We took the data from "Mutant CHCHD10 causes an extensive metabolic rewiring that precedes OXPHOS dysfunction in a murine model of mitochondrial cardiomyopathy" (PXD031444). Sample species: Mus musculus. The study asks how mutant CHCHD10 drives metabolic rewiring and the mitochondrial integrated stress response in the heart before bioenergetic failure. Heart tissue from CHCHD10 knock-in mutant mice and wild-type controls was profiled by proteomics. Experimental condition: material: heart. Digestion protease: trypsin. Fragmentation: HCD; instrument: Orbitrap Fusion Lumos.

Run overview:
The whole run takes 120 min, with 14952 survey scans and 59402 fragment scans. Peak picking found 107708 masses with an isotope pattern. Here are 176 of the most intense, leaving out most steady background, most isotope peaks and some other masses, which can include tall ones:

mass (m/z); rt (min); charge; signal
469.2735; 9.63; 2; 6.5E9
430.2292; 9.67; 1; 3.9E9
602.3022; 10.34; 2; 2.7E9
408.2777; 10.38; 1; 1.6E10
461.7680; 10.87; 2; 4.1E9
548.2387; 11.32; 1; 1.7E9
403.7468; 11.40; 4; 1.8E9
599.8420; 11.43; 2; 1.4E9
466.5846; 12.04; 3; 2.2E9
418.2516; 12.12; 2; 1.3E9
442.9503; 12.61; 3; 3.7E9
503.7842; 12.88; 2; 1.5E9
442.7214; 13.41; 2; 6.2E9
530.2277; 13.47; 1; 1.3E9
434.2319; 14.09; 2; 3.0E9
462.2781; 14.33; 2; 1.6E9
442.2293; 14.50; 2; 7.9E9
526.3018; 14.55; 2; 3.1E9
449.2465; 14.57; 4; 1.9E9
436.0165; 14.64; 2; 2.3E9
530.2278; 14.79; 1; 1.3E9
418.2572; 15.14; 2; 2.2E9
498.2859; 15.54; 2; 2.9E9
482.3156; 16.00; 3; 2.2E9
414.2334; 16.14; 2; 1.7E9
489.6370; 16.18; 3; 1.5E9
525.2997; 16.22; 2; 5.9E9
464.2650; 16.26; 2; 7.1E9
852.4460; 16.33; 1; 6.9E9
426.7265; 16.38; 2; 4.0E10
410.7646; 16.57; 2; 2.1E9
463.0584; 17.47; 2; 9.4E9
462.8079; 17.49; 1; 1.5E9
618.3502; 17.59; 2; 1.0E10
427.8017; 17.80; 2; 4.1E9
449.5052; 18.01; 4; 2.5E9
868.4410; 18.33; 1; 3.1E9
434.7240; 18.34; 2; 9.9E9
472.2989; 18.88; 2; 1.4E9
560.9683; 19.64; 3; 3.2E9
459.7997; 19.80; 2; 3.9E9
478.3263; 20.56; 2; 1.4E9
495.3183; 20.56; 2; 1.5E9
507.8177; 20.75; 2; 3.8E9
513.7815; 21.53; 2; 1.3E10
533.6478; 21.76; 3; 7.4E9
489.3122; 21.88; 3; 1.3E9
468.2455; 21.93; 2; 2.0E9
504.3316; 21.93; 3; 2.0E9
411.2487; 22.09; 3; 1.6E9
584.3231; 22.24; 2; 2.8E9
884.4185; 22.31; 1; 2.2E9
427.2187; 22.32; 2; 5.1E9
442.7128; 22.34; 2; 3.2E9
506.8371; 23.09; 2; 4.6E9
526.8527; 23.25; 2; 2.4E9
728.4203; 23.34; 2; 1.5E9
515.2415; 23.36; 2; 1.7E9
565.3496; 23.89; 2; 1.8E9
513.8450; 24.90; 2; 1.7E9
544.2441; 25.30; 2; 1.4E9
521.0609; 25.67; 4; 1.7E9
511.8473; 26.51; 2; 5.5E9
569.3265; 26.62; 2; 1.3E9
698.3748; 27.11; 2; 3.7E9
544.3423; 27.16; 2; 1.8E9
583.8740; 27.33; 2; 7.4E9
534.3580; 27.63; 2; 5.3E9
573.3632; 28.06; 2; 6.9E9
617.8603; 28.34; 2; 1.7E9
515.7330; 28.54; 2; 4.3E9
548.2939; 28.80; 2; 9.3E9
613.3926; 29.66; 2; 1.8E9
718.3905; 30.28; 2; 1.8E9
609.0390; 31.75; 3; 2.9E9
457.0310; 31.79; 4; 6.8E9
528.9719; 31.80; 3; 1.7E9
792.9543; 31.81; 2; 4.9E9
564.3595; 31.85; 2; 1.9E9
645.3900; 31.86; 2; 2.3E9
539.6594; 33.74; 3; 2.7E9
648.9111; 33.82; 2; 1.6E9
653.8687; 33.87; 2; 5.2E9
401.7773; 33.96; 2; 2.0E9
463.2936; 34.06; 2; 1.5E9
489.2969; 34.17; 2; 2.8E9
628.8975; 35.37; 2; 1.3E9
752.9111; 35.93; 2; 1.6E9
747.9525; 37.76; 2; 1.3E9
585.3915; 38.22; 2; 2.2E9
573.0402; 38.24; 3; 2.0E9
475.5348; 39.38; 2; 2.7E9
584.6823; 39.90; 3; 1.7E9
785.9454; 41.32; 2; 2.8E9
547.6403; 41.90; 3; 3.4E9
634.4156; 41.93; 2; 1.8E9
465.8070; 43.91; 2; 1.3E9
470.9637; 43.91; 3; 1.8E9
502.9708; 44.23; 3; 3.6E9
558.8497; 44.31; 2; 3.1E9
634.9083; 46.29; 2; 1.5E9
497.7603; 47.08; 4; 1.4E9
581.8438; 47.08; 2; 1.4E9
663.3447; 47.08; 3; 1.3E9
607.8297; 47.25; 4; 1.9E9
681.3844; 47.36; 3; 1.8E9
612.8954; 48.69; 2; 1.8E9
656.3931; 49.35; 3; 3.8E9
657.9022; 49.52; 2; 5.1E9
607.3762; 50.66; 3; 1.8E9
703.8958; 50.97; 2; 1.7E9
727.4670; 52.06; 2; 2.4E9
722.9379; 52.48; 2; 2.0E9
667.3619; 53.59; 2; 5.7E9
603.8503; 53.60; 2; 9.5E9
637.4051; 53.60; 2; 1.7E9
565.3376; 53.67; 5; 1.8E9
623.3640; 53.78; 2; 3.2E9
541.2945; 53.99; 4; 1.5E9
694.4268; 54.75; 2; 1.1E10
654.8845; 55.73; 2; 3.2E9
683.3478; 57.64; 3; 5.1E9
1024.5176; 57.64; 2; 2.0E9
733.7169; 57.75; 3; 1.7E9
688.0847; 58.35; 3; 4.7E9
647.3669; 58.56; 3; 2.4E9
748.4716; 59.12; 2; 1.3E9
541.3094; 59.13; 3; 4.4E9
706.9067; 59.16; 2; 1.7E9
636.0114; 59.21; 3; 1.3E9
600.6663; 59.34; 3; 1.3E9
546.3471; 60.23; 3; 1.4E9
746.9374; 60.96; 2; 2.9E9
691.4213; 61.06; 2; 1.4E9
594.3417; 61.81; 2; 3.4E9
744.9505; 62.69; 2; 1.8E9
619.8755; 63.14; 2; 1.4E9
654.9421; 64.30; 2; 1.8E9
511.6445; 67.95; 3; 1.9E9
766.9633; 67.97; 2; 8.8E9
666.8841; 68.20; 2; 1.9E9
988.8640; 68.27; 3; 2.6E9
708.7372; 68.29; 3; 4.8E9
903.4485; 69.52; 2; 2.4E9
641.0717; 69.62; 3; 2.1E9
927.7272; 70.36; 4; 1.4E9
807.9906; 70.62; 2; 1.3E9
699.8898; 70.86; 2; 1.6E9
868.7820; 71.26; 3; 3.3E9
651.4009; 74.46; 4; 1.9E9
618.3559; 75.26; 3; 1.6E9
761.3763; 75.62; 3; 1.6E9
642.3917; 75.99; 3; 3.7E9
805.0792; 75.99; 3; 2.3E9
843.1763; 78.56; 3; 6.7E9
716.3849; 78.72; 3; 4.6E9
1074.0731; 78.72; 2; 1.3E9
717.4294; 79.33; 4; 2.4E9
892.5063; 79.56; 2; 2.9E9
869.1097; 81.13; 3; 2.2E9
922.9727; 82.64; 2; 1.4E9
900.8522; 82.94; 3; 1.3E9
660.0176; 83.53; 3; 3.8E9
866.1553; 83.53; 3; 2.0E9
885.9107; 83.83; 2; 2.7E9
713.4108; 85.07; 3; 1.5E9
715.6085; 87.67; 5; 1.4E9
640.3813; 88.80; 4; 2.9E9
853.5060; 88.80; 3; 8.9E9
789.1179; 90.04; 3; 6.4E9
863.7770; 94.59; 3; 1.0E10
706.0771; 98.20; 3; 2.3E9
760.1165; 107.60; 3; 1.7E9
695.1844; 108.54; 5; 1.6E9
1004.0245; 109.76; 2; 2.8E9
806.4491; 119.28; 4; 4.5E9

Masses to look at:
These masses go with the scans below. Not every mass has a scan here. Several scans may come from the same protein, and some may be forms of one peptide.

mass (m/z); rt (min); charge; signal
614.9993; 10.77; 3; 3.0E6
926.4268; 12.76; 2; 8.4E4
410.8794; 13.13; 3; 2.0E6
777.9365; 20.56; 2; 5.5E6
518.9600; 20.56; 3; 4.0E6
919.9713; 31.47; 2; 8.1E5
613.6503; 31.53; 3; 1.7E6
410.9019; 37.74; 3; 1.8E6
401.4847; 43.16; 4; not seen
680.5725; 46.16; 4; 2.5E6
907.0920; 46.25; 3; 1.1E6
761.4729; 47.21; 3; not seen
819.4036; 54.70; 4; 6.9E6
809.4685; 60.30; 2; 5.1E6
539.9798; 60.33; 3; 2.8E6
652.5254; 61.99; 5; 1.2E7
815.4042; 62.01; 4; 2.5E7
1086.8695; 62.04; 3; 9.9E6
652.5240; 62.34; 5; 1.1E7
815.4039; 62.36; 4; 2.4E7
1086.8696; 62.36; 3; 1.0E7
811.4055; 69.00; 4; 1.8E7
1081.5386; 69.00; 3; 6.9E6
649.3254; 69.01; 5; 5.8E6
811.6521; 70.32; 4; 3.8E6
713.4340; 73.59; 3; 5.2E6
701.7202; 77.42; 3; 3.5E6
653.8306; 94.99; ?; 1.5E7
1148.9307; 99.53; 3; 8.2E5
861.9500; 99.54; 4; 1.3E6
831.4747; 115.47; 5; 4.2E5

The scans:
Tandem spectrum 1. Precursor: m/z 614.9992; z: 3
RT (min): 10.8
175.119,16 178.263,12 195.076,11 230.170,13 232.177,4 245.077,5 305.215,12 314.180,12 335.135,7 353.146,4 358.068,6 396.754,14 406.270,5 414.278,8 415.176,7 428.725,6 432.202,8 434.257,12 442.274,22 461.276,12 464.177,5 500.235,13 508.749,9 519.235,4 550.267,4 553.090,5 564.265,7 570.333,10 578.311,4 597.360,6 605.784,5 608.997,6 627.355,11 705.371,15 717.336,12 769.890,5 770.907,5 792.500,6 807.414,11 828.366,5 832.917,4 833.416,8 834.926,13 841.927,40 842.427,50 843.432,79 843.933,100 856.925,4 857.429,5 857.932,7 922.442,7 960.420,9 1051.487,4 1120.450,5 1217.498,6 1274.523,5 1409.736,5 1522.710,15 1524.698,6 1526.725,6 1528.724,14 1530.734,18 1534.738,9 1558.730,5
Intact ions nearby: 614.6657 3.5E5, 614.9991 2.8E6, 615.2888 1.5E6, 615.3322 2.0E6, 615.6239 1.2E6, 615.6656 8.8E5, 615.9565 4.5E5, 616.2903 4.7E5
Annotation: 175.119: y1+ +R | 792.500: y4+ +GK(tmtpro)Q | 396.754: y4++ | 461.276: y5++ +E | 1409.736: y11+ | 705.371: y11++ | 434.257: b1+ +(tmtpro)-E | 578.311: b3+ +GS | 922.442: b7+ | 1051.487: b8+ +E | 770.907: b10++ +GK(tmtpro) | 608.997: parent-H2O+++ | 305.215: whole tag
ID: (tmtpro)-EGSGTGEEGK(tmtpro)QR
Conf.: secure
Further peaks fit a co-eluting peptide: (tmtpro)-HQGPC(cam)DQTPSPC(cam)R (3+, m/z 615.29): 432.202: y3+ | 519.235: y4+ | 570.333: b2+ | 627.355: b3+ | 717.336: y6+ | 960.420: y8+ | 1120.450: y9+ | 1217.498: y10+ | 1274.523: y11+

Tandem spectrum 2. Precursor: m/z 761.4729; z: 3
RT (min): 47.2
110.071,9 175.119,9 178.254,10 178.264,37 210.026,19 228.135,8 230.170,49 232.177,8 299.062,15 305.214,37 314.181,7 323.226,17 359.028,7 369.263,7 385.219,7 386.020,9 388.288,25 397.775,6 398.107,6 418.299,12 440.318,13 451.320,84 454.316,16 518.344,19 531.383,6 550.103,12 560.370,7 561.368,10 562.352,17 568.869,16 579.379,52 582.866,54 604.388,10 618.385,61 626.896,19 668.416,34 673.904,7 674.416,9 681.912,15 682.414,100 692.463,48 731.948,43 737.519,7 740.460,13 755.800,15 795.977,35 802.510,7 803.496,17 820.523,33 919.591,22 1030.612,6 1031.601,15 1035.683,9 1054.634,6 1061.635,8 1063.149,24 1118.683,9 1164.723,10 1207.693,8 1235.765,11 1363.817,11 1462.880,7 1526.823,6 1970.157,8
Annotation: 451.320: y1+ +K(tmtpro) | 579.379: y2+ +Q | 692.463: y3+ +L | 820.523: y4+ +Q | 919.591: y5+ +V | 1118.683: y7+ +AQ | 737.519: b1+ +(tmtpro)-K(tmtpro) | 369.263: b1++ | 397.775: b2++ +G | 454.316: b3++ +I | 1035.683: b4+ +Q | 518.344: b4++ | 1164.723: b5+ +E | 582.866: b5++ | 1235.765: b6+ +A | 618.385: b6++ | 1363.817: b7+ +Q | 682.414: b7++ | 1462.880: b8+ +V | 731.948: b8++ | 795.977: b9++ +Q | 561.368: y2-H2O+ | 562.352: y2-NH3+ | 802.510: y4-H2O+ | 803.496: y4-NH3+ | 673.904: b7-NH3++ | 755.800: parent-NH3+++ | 228.135: QV internal | 305.214: whole tag
ID: (tmtpro)-K(tmtpro)GIQEAQVQLQK(tmtpro)
Conf.: secure

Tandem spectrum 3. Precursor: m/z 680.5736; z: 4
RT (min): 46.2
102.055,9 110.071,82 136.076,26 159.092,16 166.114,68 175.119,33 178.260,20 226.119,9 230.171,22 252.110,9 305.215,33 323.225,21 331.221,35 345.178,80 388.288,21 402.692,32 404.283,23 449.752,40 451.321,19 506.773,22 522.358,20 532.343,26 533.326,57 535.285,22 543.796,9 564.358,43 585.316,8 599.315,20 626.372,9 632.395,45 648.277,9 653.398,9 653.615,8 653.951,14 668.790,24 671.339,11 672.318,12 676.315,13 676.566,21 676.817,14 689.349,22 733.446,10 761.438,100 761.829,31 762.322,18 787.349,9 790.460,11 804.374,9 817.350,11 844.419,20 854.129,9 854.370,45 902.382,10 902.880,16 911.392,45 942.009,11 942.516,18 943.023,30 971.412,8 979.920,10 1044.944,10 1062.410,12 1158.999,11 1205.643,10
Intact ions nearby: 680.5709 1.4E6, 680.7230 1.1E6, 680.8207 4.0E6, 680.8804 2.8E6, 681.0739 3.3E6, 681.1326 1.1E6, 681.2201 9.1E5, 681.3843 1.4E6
Annotation: 175.119: y1+ +R | 331.221: y2+ +R | 166.114: y2++ | 689.349: y5+ +GWD | 345.178: y5++ | 804.374: y6+ +D | 402.692: y6++ | 668.790: y11++ | 761.829: y12++ +W | 854.370: y14++ +GQ | 911.392: y15++ +N | 979.920: y16++ +H | 653.615: y16+++ | 404.283: b1+ +(tmtpro)-V | 533.326: b2+ +E | 632.395: b3+ +V | 761.438: b4+ +E | 449.752: b5++ +H | 506.773: b6++ +N | 535.285: b7++ +G | 599.315: b8++ +Q | 671.339: y5-H2O+ | 672.318: y5-NH3+ | 787.349: y6-NH3+ | 902.382: y7-NH3+ | 1062.410: y8-NH3+ | 817.350: y13-NH3++ | 902.880: y15-NH3++ | 971.412: y16-NH3++ | 733.446: a4+ | 676.315: parent-NH3++++ | 252.110: HN internal | 102.055: imm(E) | 110.071: imm(H) | 159.092: imm(W) | 305.215: whole tag | 653.951: y16+++ isotope | 676.566: parent-NH3++++ isotope | 676.817: parent-NH3++++ 2nd isotope
ID: (tmtpro)-VEVEHNGQWGTVC(cam)DDGWDRR
Conf.: secure

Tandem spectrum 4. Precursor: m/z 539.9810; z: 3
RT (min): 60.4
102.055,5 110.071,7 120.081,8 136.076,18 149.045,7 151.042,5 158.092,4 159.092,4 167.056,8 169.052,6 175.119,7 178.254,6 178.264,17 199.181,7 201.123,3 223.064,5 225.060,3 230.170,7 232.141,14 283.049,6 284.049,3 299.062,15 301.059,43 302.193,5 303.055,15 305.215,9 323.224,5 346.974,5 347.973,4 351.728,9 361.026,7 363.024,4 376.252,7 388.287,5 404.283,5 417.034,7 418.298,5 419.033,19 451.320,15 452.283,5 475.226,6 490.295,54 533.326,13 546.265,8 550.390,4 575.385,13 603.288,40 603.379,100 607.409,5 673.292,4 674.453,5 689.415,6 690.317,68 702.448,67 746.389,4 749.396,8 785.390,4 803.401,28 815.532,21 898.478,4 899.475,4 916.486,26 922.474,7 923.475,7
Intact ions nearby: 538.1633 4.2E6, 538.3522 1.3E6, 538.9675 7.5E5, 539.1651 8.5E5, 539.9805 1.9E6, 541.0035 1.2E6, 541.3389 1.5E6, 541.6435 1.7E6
Annotation: 175.119: y1+ +R | 232.141: y2+ +G | 475.226: y4+ +NE | 546.265: y5+ +A | 603.288: y6+ +G | 690.317: y7+ +S | 803.401: y8+ +L | 916.486: y9+ +L | 376.252: b1+ +(tmtpro)-A | 490.295: b2+ +N | 603.379: b3+ +L | 702.448: b4+ +V | 815.532: b5+ +L | 158.092: y1-NH3+ | 673.292: y7-NH3+ | 785.390: y8-H2O+ | 898.478: y9-H2O+ | 575.385: a3+ | 674.453: a4+ | 201.123: LS internal | 102.055: imm(E) | 305.215: whole tag
ID: (tmtpro)-ANLVLLSGANEGR
Conf.: secure

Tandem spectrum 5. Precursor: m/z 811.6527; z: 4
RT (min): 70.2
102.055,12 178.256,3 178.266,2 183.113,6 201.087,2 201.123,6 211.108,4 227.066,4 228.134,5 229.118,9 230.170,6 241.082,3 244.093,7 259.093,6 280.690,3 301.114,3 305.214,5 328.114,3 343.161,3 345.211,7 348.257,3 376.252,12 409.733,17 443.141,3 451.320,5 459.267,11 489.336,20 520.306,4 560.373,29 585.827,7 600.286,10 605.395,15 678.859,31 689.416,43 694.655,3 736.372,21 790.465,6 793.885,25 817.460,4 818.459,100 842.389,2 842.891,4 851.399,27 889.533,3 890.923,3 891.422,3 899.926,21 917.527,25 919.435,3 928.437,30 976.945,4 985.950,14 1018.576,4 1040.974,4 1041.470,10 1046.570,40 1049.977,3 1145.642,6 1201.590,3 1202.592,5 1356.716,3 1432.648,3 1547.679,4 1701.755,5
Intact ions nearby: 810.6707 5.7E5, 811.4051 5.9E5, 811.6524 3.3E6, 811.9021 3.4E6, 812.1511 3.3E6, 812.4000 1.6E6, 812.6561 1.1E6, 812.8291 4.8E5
Annotation: 451.320: y1+ +K(tmtpro) | 605.395: y3+ +PG | 520.306: y6++ +FMR | 585.827: y7++ +M | 1356.716: y9+ +GE | 678.859: y9++ | 736.372: y10++ +D | 793.885: y11++ +D | 851.399: y12++ +N(deam) | 899.926: y13++ +P | 600.286: y13+++ | 928.437: y14++ +G | 985.950: y15++ +D | 1049.977: y16++ +Q | 376.252: b1+ +(tmtpro)-A | 489.336: b2+ +L | 560.373: b3+ +A | 689.416: b4+ +E | 818.459: b5+ +E | 917.527: b6+ +V | 1046.570: b7+ +E | 1145.642: b8+ +V | 842.389: y12-H2O++ | 842.891: y12-NH3++ | 890.923: y13-H2O++ | 919.435: y14-H2O++ | 976.945: y15-H2O++ | 1040.974: y16-H2O++ | 1041.470: y16-NH3++ | 348.257: a1+ | 790.465: a5+ | 889.533: a6+ | 1018.576: a7+ | 201.087: AE internal | 201.123: EV-CO internal | 211.108: EV-H2O internal | 228.134: VQ internal | 229.118: EV internal | 241.082: EE-H2O internal | 244.093: QD internal | 259.093: EE internal | 301.114: QDG internal | 328.114: PN(deam)D internal | 343.161: VQD internal | 443.141: PN(deam)DD internal | 102.055: imm(E) | 305.214: whole tag | 891.422: y13-H2O++ isotope
ID: (tmtpro)-ALAEEVEVQDGPN(deam)DDGEMFMRPGK(tmtpro)
Conf.: secure

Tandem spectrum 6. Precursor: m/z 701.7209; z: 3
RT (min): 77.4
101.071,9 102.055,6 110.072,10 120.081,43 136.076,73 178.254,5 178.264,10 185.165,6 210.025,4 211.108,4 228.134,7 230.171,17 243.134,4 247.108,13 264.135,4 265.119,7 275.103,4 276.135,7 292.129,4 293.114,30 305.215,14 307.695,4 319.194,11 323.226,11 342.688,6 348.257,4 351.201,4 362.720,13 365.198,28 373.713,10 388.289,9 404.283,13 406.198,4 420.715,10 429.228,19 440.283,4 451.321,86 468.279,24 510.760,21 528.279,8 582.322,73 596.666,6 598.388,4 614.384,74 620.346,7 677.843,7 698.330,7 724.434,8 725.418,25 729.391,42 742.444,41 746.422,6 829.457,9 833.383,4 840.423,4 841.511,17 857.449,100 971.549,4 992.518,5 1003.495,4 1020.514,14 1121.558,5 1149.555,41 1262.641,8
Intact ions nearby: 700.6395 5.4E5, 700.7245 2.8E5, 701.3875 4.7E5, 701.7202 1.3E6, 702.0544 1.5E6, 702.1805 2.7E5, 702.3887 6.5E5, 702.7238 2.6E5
Annotation: 451.321: y1+ +K(tmtpro) | 614.384: y2+ +Y | 307.695: y2++ | 742.444: y3+ +Q | 841.511: y4+ +V | 468.279: b1+ +(tmtpro)-Y | 582.322: b2+ +N | 729.391: b3+ +F | 857.449: b4+ +Q | 1020.514: b5+ +Y | 1149.555: b6+ +E | 1262.641: b7+ +L | 724.434: y3-H2O+ | 725.418: y3-NH3+ | 840.423: b4-NH3+ | 1003.495: b5-NH3+ | 440.283: a1+ | 829.457: a4+ | 992.518: a5+ | 1121.558: a6+ | 228.134: VQ internal | 243.134: EL internal | 264.135: QY-CO internal | 265.119: YE-CO internal | 275.103: YE-H2O internal | 276.135: FQ internal | 292.129: QY internal | 293.114: YE internal | 406.198: YEL internal | 101.071: imm(Q) | 102.055: imm(E) | 120.081: imm(F) | 136.076: imm(Y) | 305.215: whole tag
ID: (tmtpro)-YNFQYELVQYK(tmtpro)
Conf.: secure

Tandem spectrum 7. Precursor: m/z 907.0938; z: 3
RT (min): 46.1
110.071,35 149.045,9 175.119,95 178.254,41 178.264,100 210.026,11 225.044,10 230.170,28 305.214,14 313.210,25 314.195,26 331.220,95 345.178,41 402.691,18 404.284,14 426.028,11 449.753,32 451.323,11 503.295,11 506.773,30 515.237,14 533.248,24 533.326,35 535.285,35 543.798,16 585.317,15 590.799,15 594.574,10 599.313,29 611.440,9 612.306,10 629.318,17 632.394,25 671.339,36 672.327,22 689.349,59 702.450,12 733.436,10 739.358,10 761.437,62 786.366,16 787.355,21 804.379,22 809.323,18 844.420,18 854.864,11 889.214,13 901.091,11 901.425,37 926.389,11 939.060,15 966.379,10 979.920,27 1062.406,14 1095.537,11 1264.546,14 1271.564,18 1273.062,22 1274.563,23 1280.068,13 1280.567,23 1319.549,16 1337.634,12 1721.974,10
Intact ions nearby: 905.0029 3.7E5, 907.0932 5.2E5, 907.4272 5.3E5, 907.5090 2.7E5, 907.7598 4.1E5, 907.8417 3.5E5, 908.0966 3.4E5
The same neutral mass as scan 3, in a different charge state and at about the same time. The peaks in common include that scan's b8++, y1+, y2+, y5+, y5++, y6+, y6++ and y16++.
Annotation: 175.119: y1+ +R | 331.220: y2+ +R | 689.349: y5+ +GWD | 345.178: y5++ | 804.379: y6+ +D | 402.691: y6++ | 979.920: y16++ | 404.284: b1+ +(tmtpro)-V | 533.326: b2+ +E | 632.394: b3+ +V | 761.437: b4+ +E | 449.753: b5++ +H | 506.773: b6++ +N | 535.285: b7++ +G | 599.313: b8++ +Q | 313.210: y2-H2O+ | 314.195: y2-NH3+ | 671.339: y5-H2O+ | 672.327: y5-NH3+ | 786.366: y6-H2O+ | 787.355: y6-NH3+ | 1062.406: y8-NH3+ | 1319.549: y11-NH3+ | 590.799: b8-NH3++ | 901.091: parent-H2O+++ | 901.425: parent-NH3+++ | 515.237: GWDR internal | 110.071: imm(H) | 305.214: whole tag
ID: (tmtpro)-VEVEHNGQWGTVC(cam)DDGWDRR
Conf.: secure

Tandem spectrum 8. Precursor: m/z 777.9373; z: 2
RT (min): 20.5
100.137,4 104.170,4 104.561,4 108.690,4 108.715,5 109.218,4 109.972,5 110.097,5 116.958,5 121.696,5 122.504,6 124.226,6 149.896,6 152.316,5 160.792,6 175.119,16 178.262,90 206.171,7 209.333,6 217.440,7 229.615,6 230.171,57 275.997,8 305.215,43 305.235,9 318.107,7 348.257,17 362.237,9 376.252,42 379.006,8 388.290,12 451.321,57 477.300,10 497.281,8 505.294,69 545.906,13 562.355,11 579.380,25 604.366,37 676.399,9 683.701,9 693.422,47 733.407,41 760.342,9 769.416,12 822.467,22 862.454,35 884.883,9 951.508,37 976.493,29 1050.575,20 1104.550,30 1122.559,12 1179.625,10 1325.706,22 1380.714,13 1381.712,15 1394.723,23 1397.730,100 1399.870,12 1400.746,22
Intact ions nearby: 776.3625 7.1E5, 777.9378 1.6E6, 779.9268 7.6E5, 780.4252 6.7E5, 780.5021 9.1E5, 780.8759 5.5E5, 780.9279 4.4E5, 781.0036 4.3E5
Annotation: 451.321: y1+ +K(tmtpro) | 579.380: y2+ +Q | 693.422: y3+ +N | 822.467: y4+ +E | 951.508: y5+ +E | 1050.575: y6+ +V | 1179.625: y7+ +E | 376.252: b1+ +(tmtpro)-A | 505.294: b2+ +E | 604.366: b3+ +V | 733.407: b4+ +E | 862.454: b5+ +E | 976.493: b6+ +N | 1104.550: b7+ +Q | 562.355: y2-NH3+ | 676.399: y3-NH3+ | 348.257: a1+ | 477.300: a2+ | 769.416: parent-NH3++ | 305.215: whole tag
ID: (tmtpro)-AEVEENQK(tmtpro)
Conf.: secure

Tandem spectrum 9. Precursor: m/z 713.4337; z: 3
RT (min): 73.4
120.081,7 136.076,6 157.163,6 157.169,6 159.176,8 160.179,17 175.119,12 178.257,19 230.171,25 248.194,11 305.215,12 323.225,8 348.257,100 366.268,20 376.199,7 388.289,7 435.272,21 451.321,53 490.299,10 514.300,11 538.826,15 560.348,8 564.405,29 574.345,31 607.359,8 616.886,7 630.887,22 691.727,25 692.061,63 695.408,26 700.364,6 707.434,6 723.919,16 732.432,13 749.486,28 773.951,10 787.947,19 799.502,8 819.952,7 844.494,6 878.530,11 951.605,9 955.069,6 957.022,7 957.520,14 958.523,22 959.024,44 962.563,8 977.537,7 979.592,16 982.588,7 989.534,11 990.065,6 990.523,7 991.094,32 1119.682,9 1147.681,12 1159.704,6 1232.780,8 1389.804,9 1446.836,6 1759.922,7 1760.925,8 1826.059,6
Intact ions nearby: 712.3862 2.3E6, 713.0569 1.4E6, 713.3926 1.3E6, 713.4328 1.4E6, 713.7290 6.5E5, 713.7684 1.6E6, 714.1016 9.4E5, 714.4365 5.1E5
Annotation: 451.321: y1+ +K(tmtpro) | 564.405: y2+ +L | 749.486: y4+ +GQ | 878.530: y5+ +E | 1159.704: y8+ +PAL | 979.592: b5+ | 490.299: b5++ | 538.826: b6++ +P | 1147.681: b7+ +A | 574.345: b7++ | 630.887: b8++ +L | 1389.804: b9+ +E | 695.408: b9++ | 1446.836: b10+ +G | 723.919: b10++ | 787.947: b11++ +Q | 844.494: b12++ +L | 773.951: y11-H2O++ | 799.502: b4-NH3+ | 962.563: b5-NH3+ | 1119.682: a7+ | 707.434: parent-H2O+++ | 136.076: imm(Y) | 305.215: whole tag
ID: (tmtpro)-LRELYPALEGQLK(tmtpro)
Conf.: secure

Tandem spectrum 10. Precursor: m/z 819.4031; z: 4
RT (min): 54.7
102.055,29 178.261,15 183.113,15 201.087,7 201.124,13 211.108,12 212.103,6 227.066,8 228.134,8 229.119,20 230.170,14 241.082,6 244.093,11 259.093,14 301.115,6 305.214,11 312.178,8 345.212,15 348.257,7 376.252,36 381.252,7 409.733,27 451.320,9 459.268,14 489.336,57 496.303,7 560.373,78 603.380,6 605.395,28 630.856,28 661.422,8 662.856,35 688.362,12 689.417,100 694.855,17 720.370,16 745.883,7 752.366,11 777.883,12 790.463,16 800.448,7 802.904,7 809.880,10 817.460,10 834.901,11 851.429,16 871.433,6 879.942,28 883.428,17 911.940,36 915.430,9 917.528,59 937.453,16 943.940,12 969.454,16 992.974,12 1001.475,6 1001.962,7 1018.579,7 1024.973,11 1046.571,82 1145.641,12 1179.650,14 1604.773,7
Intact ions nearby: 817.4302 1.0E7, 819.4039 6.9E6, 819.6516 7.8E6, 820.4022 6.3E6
Against scan 5, the neutral mass is about 31.00 Da heavier. Shared peaks include that scan's b2+, b3+, b4+, b6+, b7+, b8+, y1+ and y3+. Shifted by that mass, divided by the ion's charge: that scan's y13++ to 915.430, y14++ to 943.940.
Annotation: 451.320: y1+ +K(tmtpro) | 605.395: y3+ +PG | 381.252: y4++ +R | 694.855: y9++ | 752.366: y10++ +D | 809.880: y11++ +D | 915.430: y13++ +PN | 943.940: y14++ +G | 376.252: b1+ +(tmtpro)-A | 489.336: b2+ +L | 560.373: b3+ +A | 689.417: b4+ +E | 917.528: b6+ +EV | 1046.571: b7+ +E | 1145.641: b8+ +V | 662.856: y9-CH4SO++ | 720.370: y10-CH4SO++ | 777.883: y11-CH4SO++ | 883.428: y13-CH4SO++ | 911.940: y14-CH4SO++ | 800.448: b5-H2O+ | 348.257: a1+ | 661.422: a4+ | 1018.579: a7+ | 201.087: AE internal | 201.124: EV-CO internal | 211.108: EV-H2O internal | 212.103: PN internal | 228.134: VQ internal | 229.119: EV internal | 241.082: EE-H2O internal | 244.093: QD internal | 259.093: EE internal | 301.115: QDG internal | 102.055: imm(E) | 305.214: whole tag
ID: (tmtpro)-ALAEEVEVQDGPNDDGEM(ox)FM(ox)RPGK(tmtpro)
Conf.: secure

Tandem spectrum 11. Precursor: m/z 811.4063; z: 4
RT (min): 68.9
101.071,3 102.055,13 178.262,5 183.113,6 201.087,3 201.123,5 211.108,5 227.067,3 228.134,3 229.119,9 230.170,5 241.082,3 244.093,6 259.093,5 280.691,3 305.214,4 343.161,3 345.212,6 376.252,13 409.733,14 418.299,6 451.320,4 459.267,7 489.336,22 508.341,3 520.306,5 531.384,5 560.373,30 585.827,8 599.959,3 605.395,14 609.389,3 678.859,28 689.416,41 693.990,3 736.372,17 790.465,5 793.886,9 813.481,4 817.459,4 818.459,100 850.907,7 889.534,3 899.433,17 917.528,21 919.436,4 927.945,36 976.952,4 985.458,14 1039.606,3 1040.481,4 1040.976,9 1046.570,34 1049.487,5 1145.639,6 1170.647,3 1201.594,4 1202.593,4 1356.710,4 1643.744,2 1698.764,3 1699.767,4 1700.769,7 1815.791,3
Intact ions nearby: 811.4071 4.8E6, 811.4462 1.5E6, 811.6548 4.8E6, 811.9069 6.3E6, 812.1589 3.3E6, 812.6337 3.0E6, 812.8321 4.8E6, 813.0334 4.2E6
Relative to scan 5, the neutral mass is about 0.99 Da lighter. Recurring here: scan 5's y1+, y3+, y6++, y7++, y9+, y9++, y10++ and y11++. Moved by the same mass, divided by the ion's charge: scan 5's y12++ to 850.907, y13++ to 899.433, y13+++ to 599.959, y14++ to 927.945, y15++ to 985.458.
Annotation: 451.320: y1+ +K(tmtpro) | 508.341: y2+ +G | 605.395: y3+ +P | 1039.606: y6+ +FMR | 520.306: y6++ | 1170.647: y7+ +M | 585.827: y7++ | 1356.710: y9+ +GE | 678.859: y9++ | 736.372: y10++ +D | 793.886: y11++ +D | 850.907: y12++ +N | 899.433: y13++ +P | 599.959: y13+++ | 927.945: y14++ +G | 985.458: y15++ +D | 1049.487: y16++ +Q | 376.252: b1+ +(tmtpro)-A | 489.336: b2+ +L | 560.373: b3+ +A | 689.416: b4+ +E | 818.459: b5+ +E | 917.528: b6+ +V | 1046.570: b7+ +E | 1145.639: b8+ +V | 919.436: y14-NH3++ | 976.952: y15-NH3++ | 1040.481: y16-H2O++ | 1040.976: y16-NH3++ | 790.465: a5+ | 889.534: a6+ | 201.087: AE internal | 201.123: EV-CO internal | 211.108: EV-H2O internal | 228.134: VQ internal | 229.119: EV internal | 241.082: EE-H2O internal | 244.093: QD internal | 259.093: EE internal | 343.161: VQD internal | 101.071: imm(Q) | 102.055: imm(E) | 305.214: whole tag
ID: (tmtpro)-ALAEEVEVQDGPNDDGEMFMRPGK(tmtpro)
Conf.: secure

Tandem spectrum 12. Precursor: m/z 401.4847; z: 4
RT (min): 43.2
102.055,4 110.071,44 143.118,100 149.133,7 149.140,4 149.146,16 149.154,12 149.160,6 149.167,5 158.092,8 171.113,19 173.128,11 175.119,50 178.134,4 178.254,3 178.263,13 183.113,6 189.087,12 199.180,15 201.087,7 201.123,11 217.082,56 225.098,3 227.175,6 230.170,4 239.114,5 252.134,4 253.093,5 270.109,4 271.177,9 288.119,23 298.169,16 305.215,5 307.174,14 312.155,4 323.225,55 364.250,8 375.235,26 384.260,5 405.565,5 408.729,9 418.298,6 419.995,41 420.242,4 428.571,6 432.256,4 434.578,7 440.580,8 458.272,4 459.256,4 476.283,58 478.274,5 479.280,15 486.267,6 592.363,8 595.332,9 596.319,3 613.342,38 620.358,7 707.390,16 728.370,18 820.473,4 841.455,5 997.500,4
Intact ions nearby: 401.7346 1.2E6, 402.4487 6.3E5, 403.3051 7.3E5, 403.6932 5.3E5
Annotation: 175.119: y1+ +R | 375.235: y3+ +SI | 476.283: y4+ +T | 613.342: y5+ +H | 307.174: y5++ | 728.370: y6+ +D | 841.455: y7+ +L | 158.092: y1-NH3+ | 271.177: y2-NH3+ | 458.272: y4-H2O+ | 459.256: y4-NH3+ | 595.332: y5-H2O+ | 596.319: y5-NH3+ | 298.169: y5-H2O++ | 997.500: y9-H2O+ | 110.071: imm(H) | 305.215: whole tag
ID: (tmtpro)-GLLSSLDHTSIR
Conf.: secure

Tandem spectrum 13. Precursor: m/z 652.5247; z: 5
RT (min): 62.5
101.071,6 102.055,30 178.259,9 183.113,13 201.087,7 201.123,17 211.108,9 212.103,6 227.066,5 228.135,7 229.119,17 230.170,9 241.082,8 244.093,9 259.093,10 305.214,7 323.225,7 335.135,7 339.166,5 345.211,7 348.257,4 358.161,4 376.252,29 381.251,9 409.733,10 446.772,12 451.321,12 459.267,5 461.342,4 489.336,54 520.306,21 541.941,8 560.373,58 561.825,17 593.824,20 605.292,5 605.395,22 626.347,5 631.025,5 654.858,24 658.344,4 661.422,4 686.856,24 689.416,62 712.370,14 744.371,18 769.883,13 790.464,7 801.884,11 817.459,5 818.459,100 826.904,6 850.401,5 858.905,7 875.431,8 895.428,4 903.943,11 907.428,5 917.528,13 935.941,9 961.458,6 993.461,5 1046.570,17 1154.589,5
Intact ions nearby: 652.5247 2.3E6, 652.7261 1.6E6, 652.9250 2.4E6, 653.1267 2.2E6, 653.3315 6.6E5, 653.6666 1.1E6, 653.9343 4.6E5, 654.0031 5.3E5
Against scan 10, this peptide measures about 16.00 Da lighter. Recurring here: scan 10's b2+, b3+, b4+, b6+, b7+, y1+, y3+ and y4++. Moved by the same mass, divided by the ion's charge: that scan's y9++ to 686.856, y10++ to 744.371, y11++ to 801.884, y13++ to 907.428, y14++ to 935.941.
Annotation: 451.321: y1+ +K(tmtpro) | 605.395: y3+ +PG | 381.251: y4++ +R | 446.772: y5++ +M | 520.306: y6++ +F | 593.824: y7++ +M(ox) | 658.344: y8++ +E | 686.856: y9++ +G | 744.371: y10++ +D | 801.884: y11++ +D | 858.905: y12++ +N | 907.428: y13++ +P | 605.292: y13+++ | 935.941: y14++ +G | 993.461: y15++ +D | 376.252: b1+ +(tmtpro)-A | 489.336: b2+ +L | 560.373: b3+ +A | 689.416: b4+ +E | 818.459: b5+ +E | 917.528: b6+ +V | 1046.570: b7+ +E | 561.825: y7-CH4SO++ | 626.347: y8-CH4SO++ | 654.858: y9-CH4SO++ | 712.370: y10-CH4SO++ | 769.883: y11-CH4SO++ | 826.904: y12-CH4SO++ | 875.431: y13-CH4SO++ | 903.943: y14-CH4SO++ | 961.458: y15-CH4SO++ | 348.257: a1+ | 461.342: a2+ | 661.422: a4+ | 790.464: a5+ | 201.087: AE internal | 201.123: EV-CO internal | 211.108: EV-H2O internal | 212.103: PN internal | 228.135: VQ internal | 229.119: EV internal | 241.082: EE-H2O internal | 244.093: QD internal | 259.093: EE internal | 358.161: EEV internal | 101.071: imm(Q) | 102.055: imm(E) | 305.214: whole tag
ID: (tmtpro)-ALAEEVEVQDGPNDDGEM(ox)FMRPGK(tmtpro)
Conf.: probable
Not ruled out: (tmtpro)-ALAEEVEVQDGPNDDGEMFM(ox)RPGK(tmtpro) (outside chance)
The site of the modification is ambiguous.

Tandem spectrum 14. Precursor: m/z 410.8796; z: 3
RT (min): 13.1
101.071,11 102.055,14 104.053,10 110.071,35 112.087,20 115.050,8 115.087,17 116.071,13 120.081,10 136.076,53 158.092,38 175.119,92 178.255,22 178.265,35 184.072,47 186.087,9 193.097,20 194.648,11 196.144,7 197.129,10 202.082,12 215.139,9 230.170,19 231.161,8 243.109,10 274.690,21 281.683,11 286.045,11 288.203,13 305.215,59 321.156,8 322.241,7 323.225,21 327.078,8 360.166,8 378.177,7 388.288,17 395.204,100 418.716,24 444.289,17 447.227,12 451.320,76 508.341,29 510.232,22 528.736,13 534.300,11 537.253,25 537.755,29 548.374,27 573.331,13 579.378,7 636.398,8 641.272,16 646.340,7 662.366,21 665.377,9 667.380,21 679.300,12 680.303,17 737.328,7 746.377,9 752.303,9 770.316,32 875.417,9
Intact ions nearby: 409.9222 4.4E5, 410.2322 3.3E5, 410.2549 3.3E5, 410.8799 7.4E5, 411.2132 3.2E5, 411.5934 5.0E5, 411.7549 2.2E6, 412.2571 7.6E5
Annotation: 175.119: y1+ +R | 395.204: y3+ +GY | 510.232: y4+ +D | 641.272: y5+ +M | 770.316: y6+ +E | 231.161: b1++ +(tmtpro)-R | 418.716: b4++ +EMD | 447.227: b5++ +G | 158.092: y1-NH3+ | 321.156: y2-NH3+ | 378.177: y3-NH3+ | 752.303: y6-H2O+ | 573.331: b2-NH3+ | 102.055: imm(E) | 104.053: imm(M) | 112.087: imm(R-NH3) | 136.076: imm(Y) | 305.215: whole tag
ID: (tmtpro)-REMDGYR
Conf.: secure

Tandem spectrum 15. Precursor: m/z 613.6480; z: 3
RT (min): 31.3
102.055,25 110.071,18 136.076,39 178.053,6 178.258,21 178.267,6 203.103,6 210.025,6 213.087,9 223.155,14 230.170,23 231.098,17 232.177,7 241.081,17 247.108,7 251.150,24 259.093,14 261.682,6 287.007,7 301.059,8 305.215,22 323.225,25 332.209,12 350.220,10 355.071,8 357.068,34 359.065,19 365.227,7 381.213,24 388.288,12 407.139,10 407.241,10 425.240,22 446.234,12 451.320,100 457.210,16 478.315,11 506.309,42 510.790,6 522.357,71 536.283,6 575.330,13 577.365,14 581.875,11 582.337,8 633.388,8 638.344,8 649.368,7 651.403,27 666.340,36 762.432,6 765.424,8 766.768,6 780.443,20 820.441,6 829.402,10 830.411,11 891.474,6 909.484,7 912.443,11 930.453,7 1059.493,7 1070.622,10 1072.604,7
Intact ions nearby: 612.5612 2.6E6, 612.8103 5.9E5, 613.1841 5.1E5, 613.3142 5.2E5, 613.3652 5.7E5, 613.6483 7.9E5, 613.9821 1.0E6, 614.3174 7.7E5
Annotation: 451.320: y1+ +K(tmtpro) | 522.357: y2+ +A | 261.682: y2++ | 651.403: y3+ +E | 780.443: y4+ +E | 909.484: y5+ +E | 251.150: b2+ +HL | 350.220: b3+ +V | 407.241: b4+ +G | 506.309: b5+ +V | 666.340: b6+ +C(cam) | 829.402: b7+ +Y | 930.453: b8+ +T | 1059.493: b9+ +E | 633.388: y3-H2O+ | 762.432: y4-H2O+ | 891.474: y5-H2O+ | 332.209: b3-H2O+ | 912.443: b8-H2O+ | 223.155: a2+ | 478.315: a5+ | 638.344: a6+ | 203.103: TE-CO internal | 213.087: TE-H2O internal | 231.098: TE internal | 241.081: EE-H2O internal | 259.093: EE internal | 102.055: imm(E) | 110.071: imm(H) | 136.076: imm(Y) | 305.215: whole tag
ID: HLVGVC(cam)YTEEEAK(tmtpro)
Conf.: secure

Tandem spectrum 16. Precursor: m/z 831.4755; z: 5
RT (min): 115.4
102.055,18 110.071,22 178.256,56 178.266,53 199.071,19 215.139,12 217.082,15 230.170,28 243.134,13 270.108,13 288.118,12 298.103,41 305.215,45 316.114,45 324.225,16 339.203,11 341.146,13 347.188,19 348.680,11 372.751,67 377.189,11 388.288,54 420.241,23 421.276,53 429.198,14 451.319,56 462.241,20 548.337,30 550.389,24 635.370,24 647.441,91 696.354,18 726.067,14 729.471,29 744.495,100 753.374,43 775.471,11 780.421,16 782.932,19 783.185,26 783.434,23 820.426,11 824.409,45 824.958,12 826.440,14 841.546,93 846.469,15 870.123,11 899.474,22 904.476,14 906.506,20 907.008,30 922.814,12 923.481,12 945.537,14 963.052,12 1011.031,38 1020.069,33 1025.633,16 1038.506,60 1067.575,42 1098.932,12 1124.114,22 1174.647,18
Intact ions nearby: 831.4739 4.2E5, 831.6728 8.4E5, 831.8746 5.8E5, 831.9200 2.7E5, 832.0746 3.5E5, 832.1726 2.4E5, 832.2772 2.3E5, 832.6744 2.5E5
Annotation: 451.319: y1+ +K(tmtpro) | 550.389: y2+ +V | 647.441: y3+ +P | 324.225: y3++ | 744.495: y4+ +P | 372.751: y4++ | 841.546: y5+ +P | 421.276: y5++ | 1025.633: y7+ +PS | 729.471: y8++ +K(tmtpro) | 420.241: b1+ +(tmtpro)-D | 696.354: b3+ +FE | 753.374: b4+ +G | 824.409: b5+ +A | 923.481: b6+ +V | 1038.506: b7+ +D | 906.506: b11++ | 963.052: b12++ +L | 1020.069: b13++ +N | 726.067: b14+++ +H | 780.421: b15+++ +Y | 899.474: b18+++ +LED | 215.139: LE-CO internal | 243.134: LE internal | 548.337: DK(tmtpro) internal | 102.055: imm(E) | 110.071: imm(H) | 305.215: whole tag | 907.008: b11++ isotope
ID: (tmtpro)-DFEGAVDLLDK(tmtpro)LNHYLEDK(tmtpro)PSPPPVK(tmtpro)
Conf.: secure

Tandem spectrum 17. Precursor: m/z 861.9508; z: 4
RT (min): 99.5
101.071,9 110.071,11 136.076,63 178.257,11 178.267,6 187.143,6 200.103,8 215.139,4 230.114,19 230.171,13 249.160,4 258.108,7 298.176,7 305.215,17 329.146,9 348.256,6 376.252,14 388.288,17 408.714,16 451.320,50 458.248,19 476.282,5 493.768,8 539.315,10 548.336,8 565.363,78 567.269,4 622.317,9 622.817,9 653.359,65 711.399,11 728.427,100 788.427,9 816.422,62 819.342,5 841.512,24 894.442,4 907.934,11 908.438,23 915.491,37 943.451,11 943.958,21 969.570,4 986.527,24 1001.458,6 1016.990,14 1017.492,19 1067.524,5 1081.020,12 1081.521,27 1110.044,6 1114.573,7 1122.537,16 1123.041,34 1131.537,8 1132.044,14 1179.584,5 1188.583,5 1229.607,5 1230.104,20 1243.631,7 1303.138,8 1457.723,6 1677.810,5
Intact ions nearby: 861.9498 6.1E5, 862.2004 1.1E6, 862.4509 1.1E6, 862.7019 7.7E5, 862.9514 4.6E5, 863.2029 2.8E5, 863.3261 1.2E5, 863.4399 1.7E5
Annotation: 451.320: y1+ +K(tmtpro) | 565.363: y2+ +N | 728.427: y3+ +Y | 841.512: y4+ +I | 969.570: y5+ +Q | 376.252: b1+ +(tmtpro)-A | 539.315: b2+ +Y | 653.359: b3+ +N | 816.422: b4+ +Y | 915.491: b5+ +V | 986.527: b6+ +A | 1243.631: b8+ +QE | 1457.723: b10+ +VD | 1677.810: b12+ +GY | 907.934: b13++ +H | 943.451: b14++ +A | 1016.990: b15++ +F | 1081.020: b16++ +Q | 1131.537: b17++ +T | 548.336: y2-NH3+ | 711.399: y3-NH3+ | 1122.537: b17-H2O++ | 1229.607: b19-H2O++ | 1230.104: b19-NH3++ | 348.256: a1+ | 788.427: a4+ | 187.143: TL-CO internal | 200.103: AQ internal | 215.139: TL internal | 230.114: QT internal | 258.108: QE internal | 329.146: AQE internal | 101.071: imm(Q) | 110.071: imm(H) | 136.076: imm(Y) | 305.215: whole tag | 908.438: b13++ isotope | 943.958: b14++ isotope | 1017.492: b15++ isotope | 1081.521: b16++ isotope | 1123.041: b17-H2O++ isotope | 1132.044: b17++ isotope
ID: (tmtpro)-AYNYVAQEVDGYHAFQTLTQIYNK(tmtpro)
Conf.: secure

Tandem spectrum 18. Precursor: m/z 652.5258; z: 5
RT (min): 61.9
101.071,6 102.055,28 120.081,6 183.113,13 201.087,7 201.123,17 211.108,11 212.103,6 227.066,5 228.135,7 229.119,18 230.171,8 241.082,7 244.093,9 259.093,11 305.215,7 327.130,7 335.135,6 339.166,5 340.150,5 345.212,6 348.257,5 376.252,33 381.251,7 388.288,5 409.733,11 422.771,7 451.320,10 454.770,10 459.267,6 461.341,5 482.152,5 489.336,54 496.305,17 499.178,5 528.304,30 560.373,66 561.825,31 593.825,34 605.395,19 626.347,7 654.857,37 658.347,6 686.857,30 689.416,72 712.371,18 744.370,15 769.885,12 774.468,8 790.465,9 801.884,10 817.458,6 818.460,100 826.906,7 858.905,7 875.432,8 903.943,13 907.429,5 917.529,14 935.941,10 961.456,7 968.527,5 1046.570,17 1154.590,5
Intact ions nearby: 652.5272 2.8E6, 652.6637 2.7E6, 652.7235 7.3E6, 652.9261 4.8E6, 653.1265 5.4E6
Same precursor as scan 13. A modification may sit on another residue here, which would move the fragments between the two sites. The peaks in common include scan 13's y7++, y8++, y9++, y10++, y11++, y12++, y13++ and y14++.
Annotation: 451.320: y1+ +K(tmtpro) | 605.395: y3+ +PG | 381.251: y4++ +R | 454.770: y5++ +M(ox) | 528.304: y6++ +F | 593.825: y7++ +M | 658.347: y8++ +E | 686.857: y9++ +G | 744.370: y10++ +D | 801.884: y11++ +D | 858.905: y12++ +N | 907.429: y13++ +P | 935.941: y14++ +G | 376.252: b1+ +(tmtpro)-A | 489.336: b2+ +L | 560.373: b3+ +A | 689.416: b4+ +E | 818.460: b5+ +E | 917.529: b6+ +V | 1046.570: b7+ +E | 422.771: y5-CH4SO++ | 496.305: y6-CH4SO++ | 561.825: y7-CH4SO++ | 626.347: y8-CH4SO++ | 654.857: y9-CH4SO++ | 712.371: y10-CH4SO++ | 769.885: y11-CH4SO++ | 826.906: y12-CH4SO++ | 875.432: y13-CH4SO++ | 903.943: y14-CH4SO++ | 348.257: a1+ | 461.341: a2+ | 790.465: a5+ | 201.087: AE internal | 201.123: EV-CO internal | 211.108: EV-H2O internal | 212.103: PN internal | 228.135: VQ internal | 229.119: EV internal | 241.082: EE-H2O internal | 244.093: QD internal | 259.093: EE internal | 327.130: PND internal | 499.178: PNDDG internal | 101.071: imm(Q) | 102.055: imm(E) | 120.081: imm(F) | 305.215: whole tag
ID: (tmtpro)-ALAEEVEVQDGPNDDGEMFM(ox)RPGK(tmtpro)
Conf.: probable

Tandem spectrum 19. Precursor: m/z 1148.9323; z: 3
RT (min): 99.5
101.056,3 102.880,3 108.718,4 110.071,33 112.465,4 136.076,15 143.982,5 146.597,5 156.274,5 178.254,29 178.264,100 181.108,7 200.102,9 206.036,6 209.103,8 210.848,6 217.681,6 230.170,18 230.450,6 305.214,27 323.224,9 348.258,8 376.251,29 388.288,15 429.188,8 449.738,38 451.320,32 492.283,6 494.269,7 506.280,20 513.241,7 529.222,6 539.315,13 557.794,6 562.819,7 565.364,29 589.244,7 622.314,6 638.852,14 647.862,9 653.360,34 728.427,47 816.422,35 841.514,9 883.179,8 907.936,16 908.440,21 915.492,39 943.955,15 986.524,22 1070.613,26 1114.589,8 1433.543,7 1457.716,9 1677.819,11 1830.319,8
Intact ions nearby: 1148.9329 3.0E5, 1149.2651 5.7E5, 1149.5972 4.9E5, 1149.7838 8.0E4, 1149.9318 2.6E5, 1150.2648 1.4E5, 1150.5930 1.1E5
Same neutral mass as scan 17, at another charge and at about the same time. Shared peaks include that scan's b6+, b10+, b12+, b13++, y1+, y2+, y3+ and y4+.
Annotation: 451.320: y1+ +K(tmtpro) | 565.364: y2+ +N | 728.427: y3+ +Y | 841.514: y4+ +I | 1070.613: y6+ +TQ | 376.251: b1+ +(tmtpro)-A | 539.315: b2+ +Y | 653.360: b3+ +N | 816.422: b4+ +Y | 915.492: b5+ +V | 986.524: b6+ +A | 1114.589: b7+ +Q | 1457.716: b10+ +EVD | 1677.819: b12+ +GY | 907.936: b13++ +H | 348.258: a1+ | 181.108: HA-CO internal | 200.102: AQ internal | 209.103: HA internal | 429.188: GYHA internal | 110.071: imm(H) | 136.076: imm(Y) | 305.214: whole tag | 908.440: b13++ isotope
ID: (tmtpro)-AYNYVAQEVDGYHAFQTLTQIYNK(tmtpro)
Conf.: secure

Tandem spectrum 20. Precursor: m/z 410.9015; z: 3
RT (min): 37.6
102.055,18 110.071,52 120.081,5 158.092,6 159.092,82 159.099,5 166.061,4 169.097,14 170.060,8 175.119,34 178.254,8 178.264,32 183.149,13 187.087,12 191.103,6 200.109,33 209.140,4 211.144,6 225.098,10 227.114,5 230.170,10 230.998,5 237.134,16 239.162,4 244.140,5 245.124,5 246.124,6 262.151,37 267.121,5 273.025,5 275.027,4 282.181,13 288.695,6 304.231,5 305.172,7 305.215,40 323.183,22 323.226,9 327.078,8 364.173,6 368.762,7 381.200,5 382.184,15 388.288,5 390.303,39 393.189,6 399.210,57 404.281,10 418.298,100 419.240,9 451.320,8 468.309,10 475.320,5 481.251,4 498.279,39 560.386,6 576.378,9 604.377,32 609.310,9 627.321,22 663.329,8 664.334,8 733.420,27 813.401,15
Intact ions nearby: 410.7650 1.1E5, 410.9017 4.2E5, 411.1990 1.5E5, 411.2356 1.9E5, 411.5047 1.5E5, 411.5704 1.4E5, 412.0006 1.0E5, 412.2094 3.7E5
Annotation: 175.119: y1+ +R | 262.151: y2+ +S | 399.210: y3+ +H | 200.109: y3++ | 498.279: y4+ +V | 627.321: y5+ +E | 813.401: y6+ +W | 418.298: b1+ +(tmtpro)-L | 604.377: b2+ +W | 733.420: b3+ +E | 158.092: y1-NH3+ | 244.140: y2-H2O+ | 245.124: y2-NH3+ | 381.200: y3-H2O+ | 382.184: y3-NH3+ | 191.103: y3-H2O++ | 481.251: y4-NH3+ | 609.310: y5-H2O+ | 390.303: a1+ | 576.378: a2+ | 209.140: VH-CO internal | 225.098: HS internal | 237.134: VH internal | 102.055: imm(E) | 110.071: imm(H) | 159.092: imm(W) | 305.215: whole tag
ID: (tmtpro)-LWEVHSR
Conf.: secure

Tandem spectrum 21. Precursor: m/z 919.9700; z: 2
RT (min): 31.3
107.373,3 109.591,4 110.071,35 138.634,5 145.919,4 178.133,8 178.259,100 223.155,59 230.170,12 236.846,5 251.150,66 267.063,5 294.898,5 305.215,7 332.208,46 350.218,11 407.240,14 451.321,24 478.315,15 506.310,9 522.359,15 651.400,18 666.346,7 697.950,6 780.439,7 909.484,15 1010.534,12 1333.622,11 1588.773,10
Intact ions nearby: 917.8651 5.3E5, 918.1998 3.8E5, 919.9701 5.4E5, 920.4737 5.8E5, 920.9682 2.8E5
Same neutral mass as scan 15, at another charge and at about the same time. Recurring here: that scan's b4+, b5+, b6+, y1+, y2+, y3+, y4+ and y5+.
Annotation: 451.321: y1+ +K(tmtpro) | 522.359: y2+ +A | 651.400: y3+ +E | 780.439: y4+ +E | 909.484: y5+ +E | 1010.534: y6+ +T | 1333.622: y8+ +C(cam)Y | 1588.773: y11+ +VGV | 251.150: b2+ +HL | 350.218: b3+ +V | 407.240: b4+ +G | 506.310: b5+ +V | 666.346: b6+ +C(cam) | 332.208: b3-H2O+ | 223.155: a2+ | 478.315: a5+ | 110.071: imm(H) | 305.215: whole tag
ID: HLVGVC(cam)YTEEEAK(tmtpro)
Conf.: secure

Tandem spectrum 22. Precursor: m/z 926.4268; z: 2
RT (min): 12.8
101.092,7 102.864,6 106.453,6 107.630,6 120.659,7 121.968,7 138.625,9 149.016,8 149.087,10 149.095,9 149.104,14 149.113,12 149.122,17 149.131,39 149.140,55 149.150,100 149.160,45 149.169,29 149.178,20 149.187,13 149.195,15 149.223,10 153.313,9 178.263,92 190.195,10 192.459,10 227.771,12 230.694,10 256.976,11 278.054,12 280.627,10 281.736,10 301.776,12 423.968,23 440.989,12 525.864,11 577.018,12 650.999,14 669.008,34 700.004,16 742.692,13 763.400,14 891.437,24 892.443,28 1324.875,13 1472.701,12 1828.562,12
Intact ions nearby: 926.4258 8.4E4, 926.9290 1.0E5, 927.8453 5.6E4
Annotation: none made
ID: not identified

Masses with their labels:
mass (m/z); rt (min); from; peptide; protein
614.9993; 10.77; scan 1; (tmtpro)-EGSGTGEEGK(tmtpro)QR; Exoc8
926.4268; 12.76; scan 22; unknown; -
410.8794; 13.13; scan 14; (tmtpro)-REMDGYR; Uggt1
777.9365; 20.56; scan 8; (tmtpro)-AEVEENQK(tmtpro); Uggt1
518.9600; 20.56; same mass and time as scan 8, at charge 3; (tmtpro)-AEVEENQK(tmtpro); Uggt1
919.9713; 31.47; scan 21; HLVGVC(cam)YTEEEAK(tmtpro); Cyc1
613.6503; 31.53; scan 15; HLVGVC(cam)YTEEEAK(tmtpro); Cyc1
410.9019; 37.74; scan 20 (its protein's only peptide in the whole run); (tmtpro)-LWEVHSR; Fbxw8 (rests on one peptide)
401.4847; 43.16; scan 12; (tmtpro)-GLLSSLDHTSIR; Cyc1
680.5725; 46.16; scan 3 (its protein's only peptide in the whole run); (tmtpro)-VEVEHNGQWGTVC(cam)DDGWDRR; Cd5l (rests on one peptide)
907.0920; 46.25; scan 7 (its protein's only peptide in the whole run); (tmtpro)-VEVEHNGQWGTVC(cam)DDGWDRR; Cd5l (rests on one peptide)
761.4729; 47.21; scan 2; (tmtpro)-K(tmtpro)GIQEAQVQLQK(tmtpro); Pdxdc1
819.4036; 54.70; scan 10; (tmtpro)-ALAEEVEVQDGPNDDGEM(ox)FM(ox)RPGK(tmtpro); Cyc1
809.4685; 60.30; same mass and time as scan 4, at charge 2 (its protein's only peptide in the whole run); (tmtpro)-ANLVLLSGANEGR; Nrdc (rests on one peptide)
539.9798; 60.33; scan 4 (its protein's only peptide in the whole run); (tmtpro)-ANLVLLSGANEGR; Nrdc (rests on one peptide)
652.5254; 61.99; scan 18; (tmtpro)-ALAEEVEVQDGPNDDGEMFM(ox)RPGK(tmtpro); Cyc1
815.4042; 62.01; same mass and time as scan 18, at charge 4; (tmtpro)-ALAEEVEVQDGPNDDGEMFM(ox)RPGK(tmtpro); Cyc1
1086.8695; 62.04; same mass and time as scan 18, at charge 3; (tmtpro)-ALAEEVEVQDGPNDDGEMFM(ox)RPGK(tmtpro); Cyc1
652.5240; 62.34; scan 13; (tmtpro)-ALAEEVEVQDGPNDDGEM(ox)FMRPGK(tmtpro) (site uncertain); Cyc1
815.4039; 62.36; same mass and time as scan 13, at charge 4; (tmtpro)-ALAEEVEVQDGPNDDGEM(ox)FMRPGK(tmtpro) (site uncertain); Cyc1
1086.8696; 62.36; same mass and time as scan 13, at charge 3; (tmtpro)-ALAEEVEVQDGPNDDGEM(ox)FMRPGK(tmtpro) (site uncertain); Cyc1
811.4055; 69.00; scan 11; (tmtpro)-ALAEEVEVQDGPNDDGEMFMRPGK(tmtpro); Cyc1
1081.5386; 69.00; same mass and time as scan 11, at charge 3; (tmtpro)-ALAEEVEVQDGPNDDGEMFMRPGK(tmtpro); Cyc1
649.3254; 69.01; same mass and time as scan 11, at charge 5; (tmtpro)-ALAEEVEVQDGPNDDGEMFMRPGK(tmtpro); Cyc1
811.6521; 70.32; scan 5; (tmtpro)-ALAEEVEVQDGPN(deam)DDGEMFMRPGK(tmtpro); Cyc1
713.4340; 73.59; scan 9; (tmtpro)-LRELYPALEGQLK(tmtpro); Uggt1
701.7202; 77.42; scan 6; (tmtpro)-YNFQYELVQYK(tmtpro); Uggt1
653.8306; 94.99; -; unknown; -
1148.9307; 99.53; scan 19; (tmtpro)-AYNYVAQEVDGYHAFQTLTQIYNK(tmtpro); Uggt1
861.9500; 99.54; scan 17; (tmtpro)-AYNYVAQEVDGYHAFQTLTQIYNK(tmtpro); Uggt1
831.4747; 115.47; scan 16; (tmtpro)-DFEGAVDLLDK(tmtpro)LNHYLEDK(tmtpro)PSPPPVK(tmtpro); Exoc8

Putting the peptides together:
- Scans 1 and 16: 2 peptides of Exocyst complex component 8 (Exoc8, Q6PGF7). These scans cover residues 140-151 and 343-368 of its 716 residues.
- Scans 5, 10, 11, 12, 13, 15, 18 and 21: 3 peptides of Cytochrome c1, heme protein, mitochondrial (Cyc1, Q9D0M3). These scans cover residues 100-111 and 134-170 of its 325 residues.
- Scans 6, 8, 9, 14, 17 and 19: 5 peptides of UDP-glucose:glycoprotein glucosyltransferase 1 (Uggt1, Q6P5E4). These scans cover residues 290-302, 371-378, 554-577, 1310-1320 and 1390-1396 of its 1551 residues.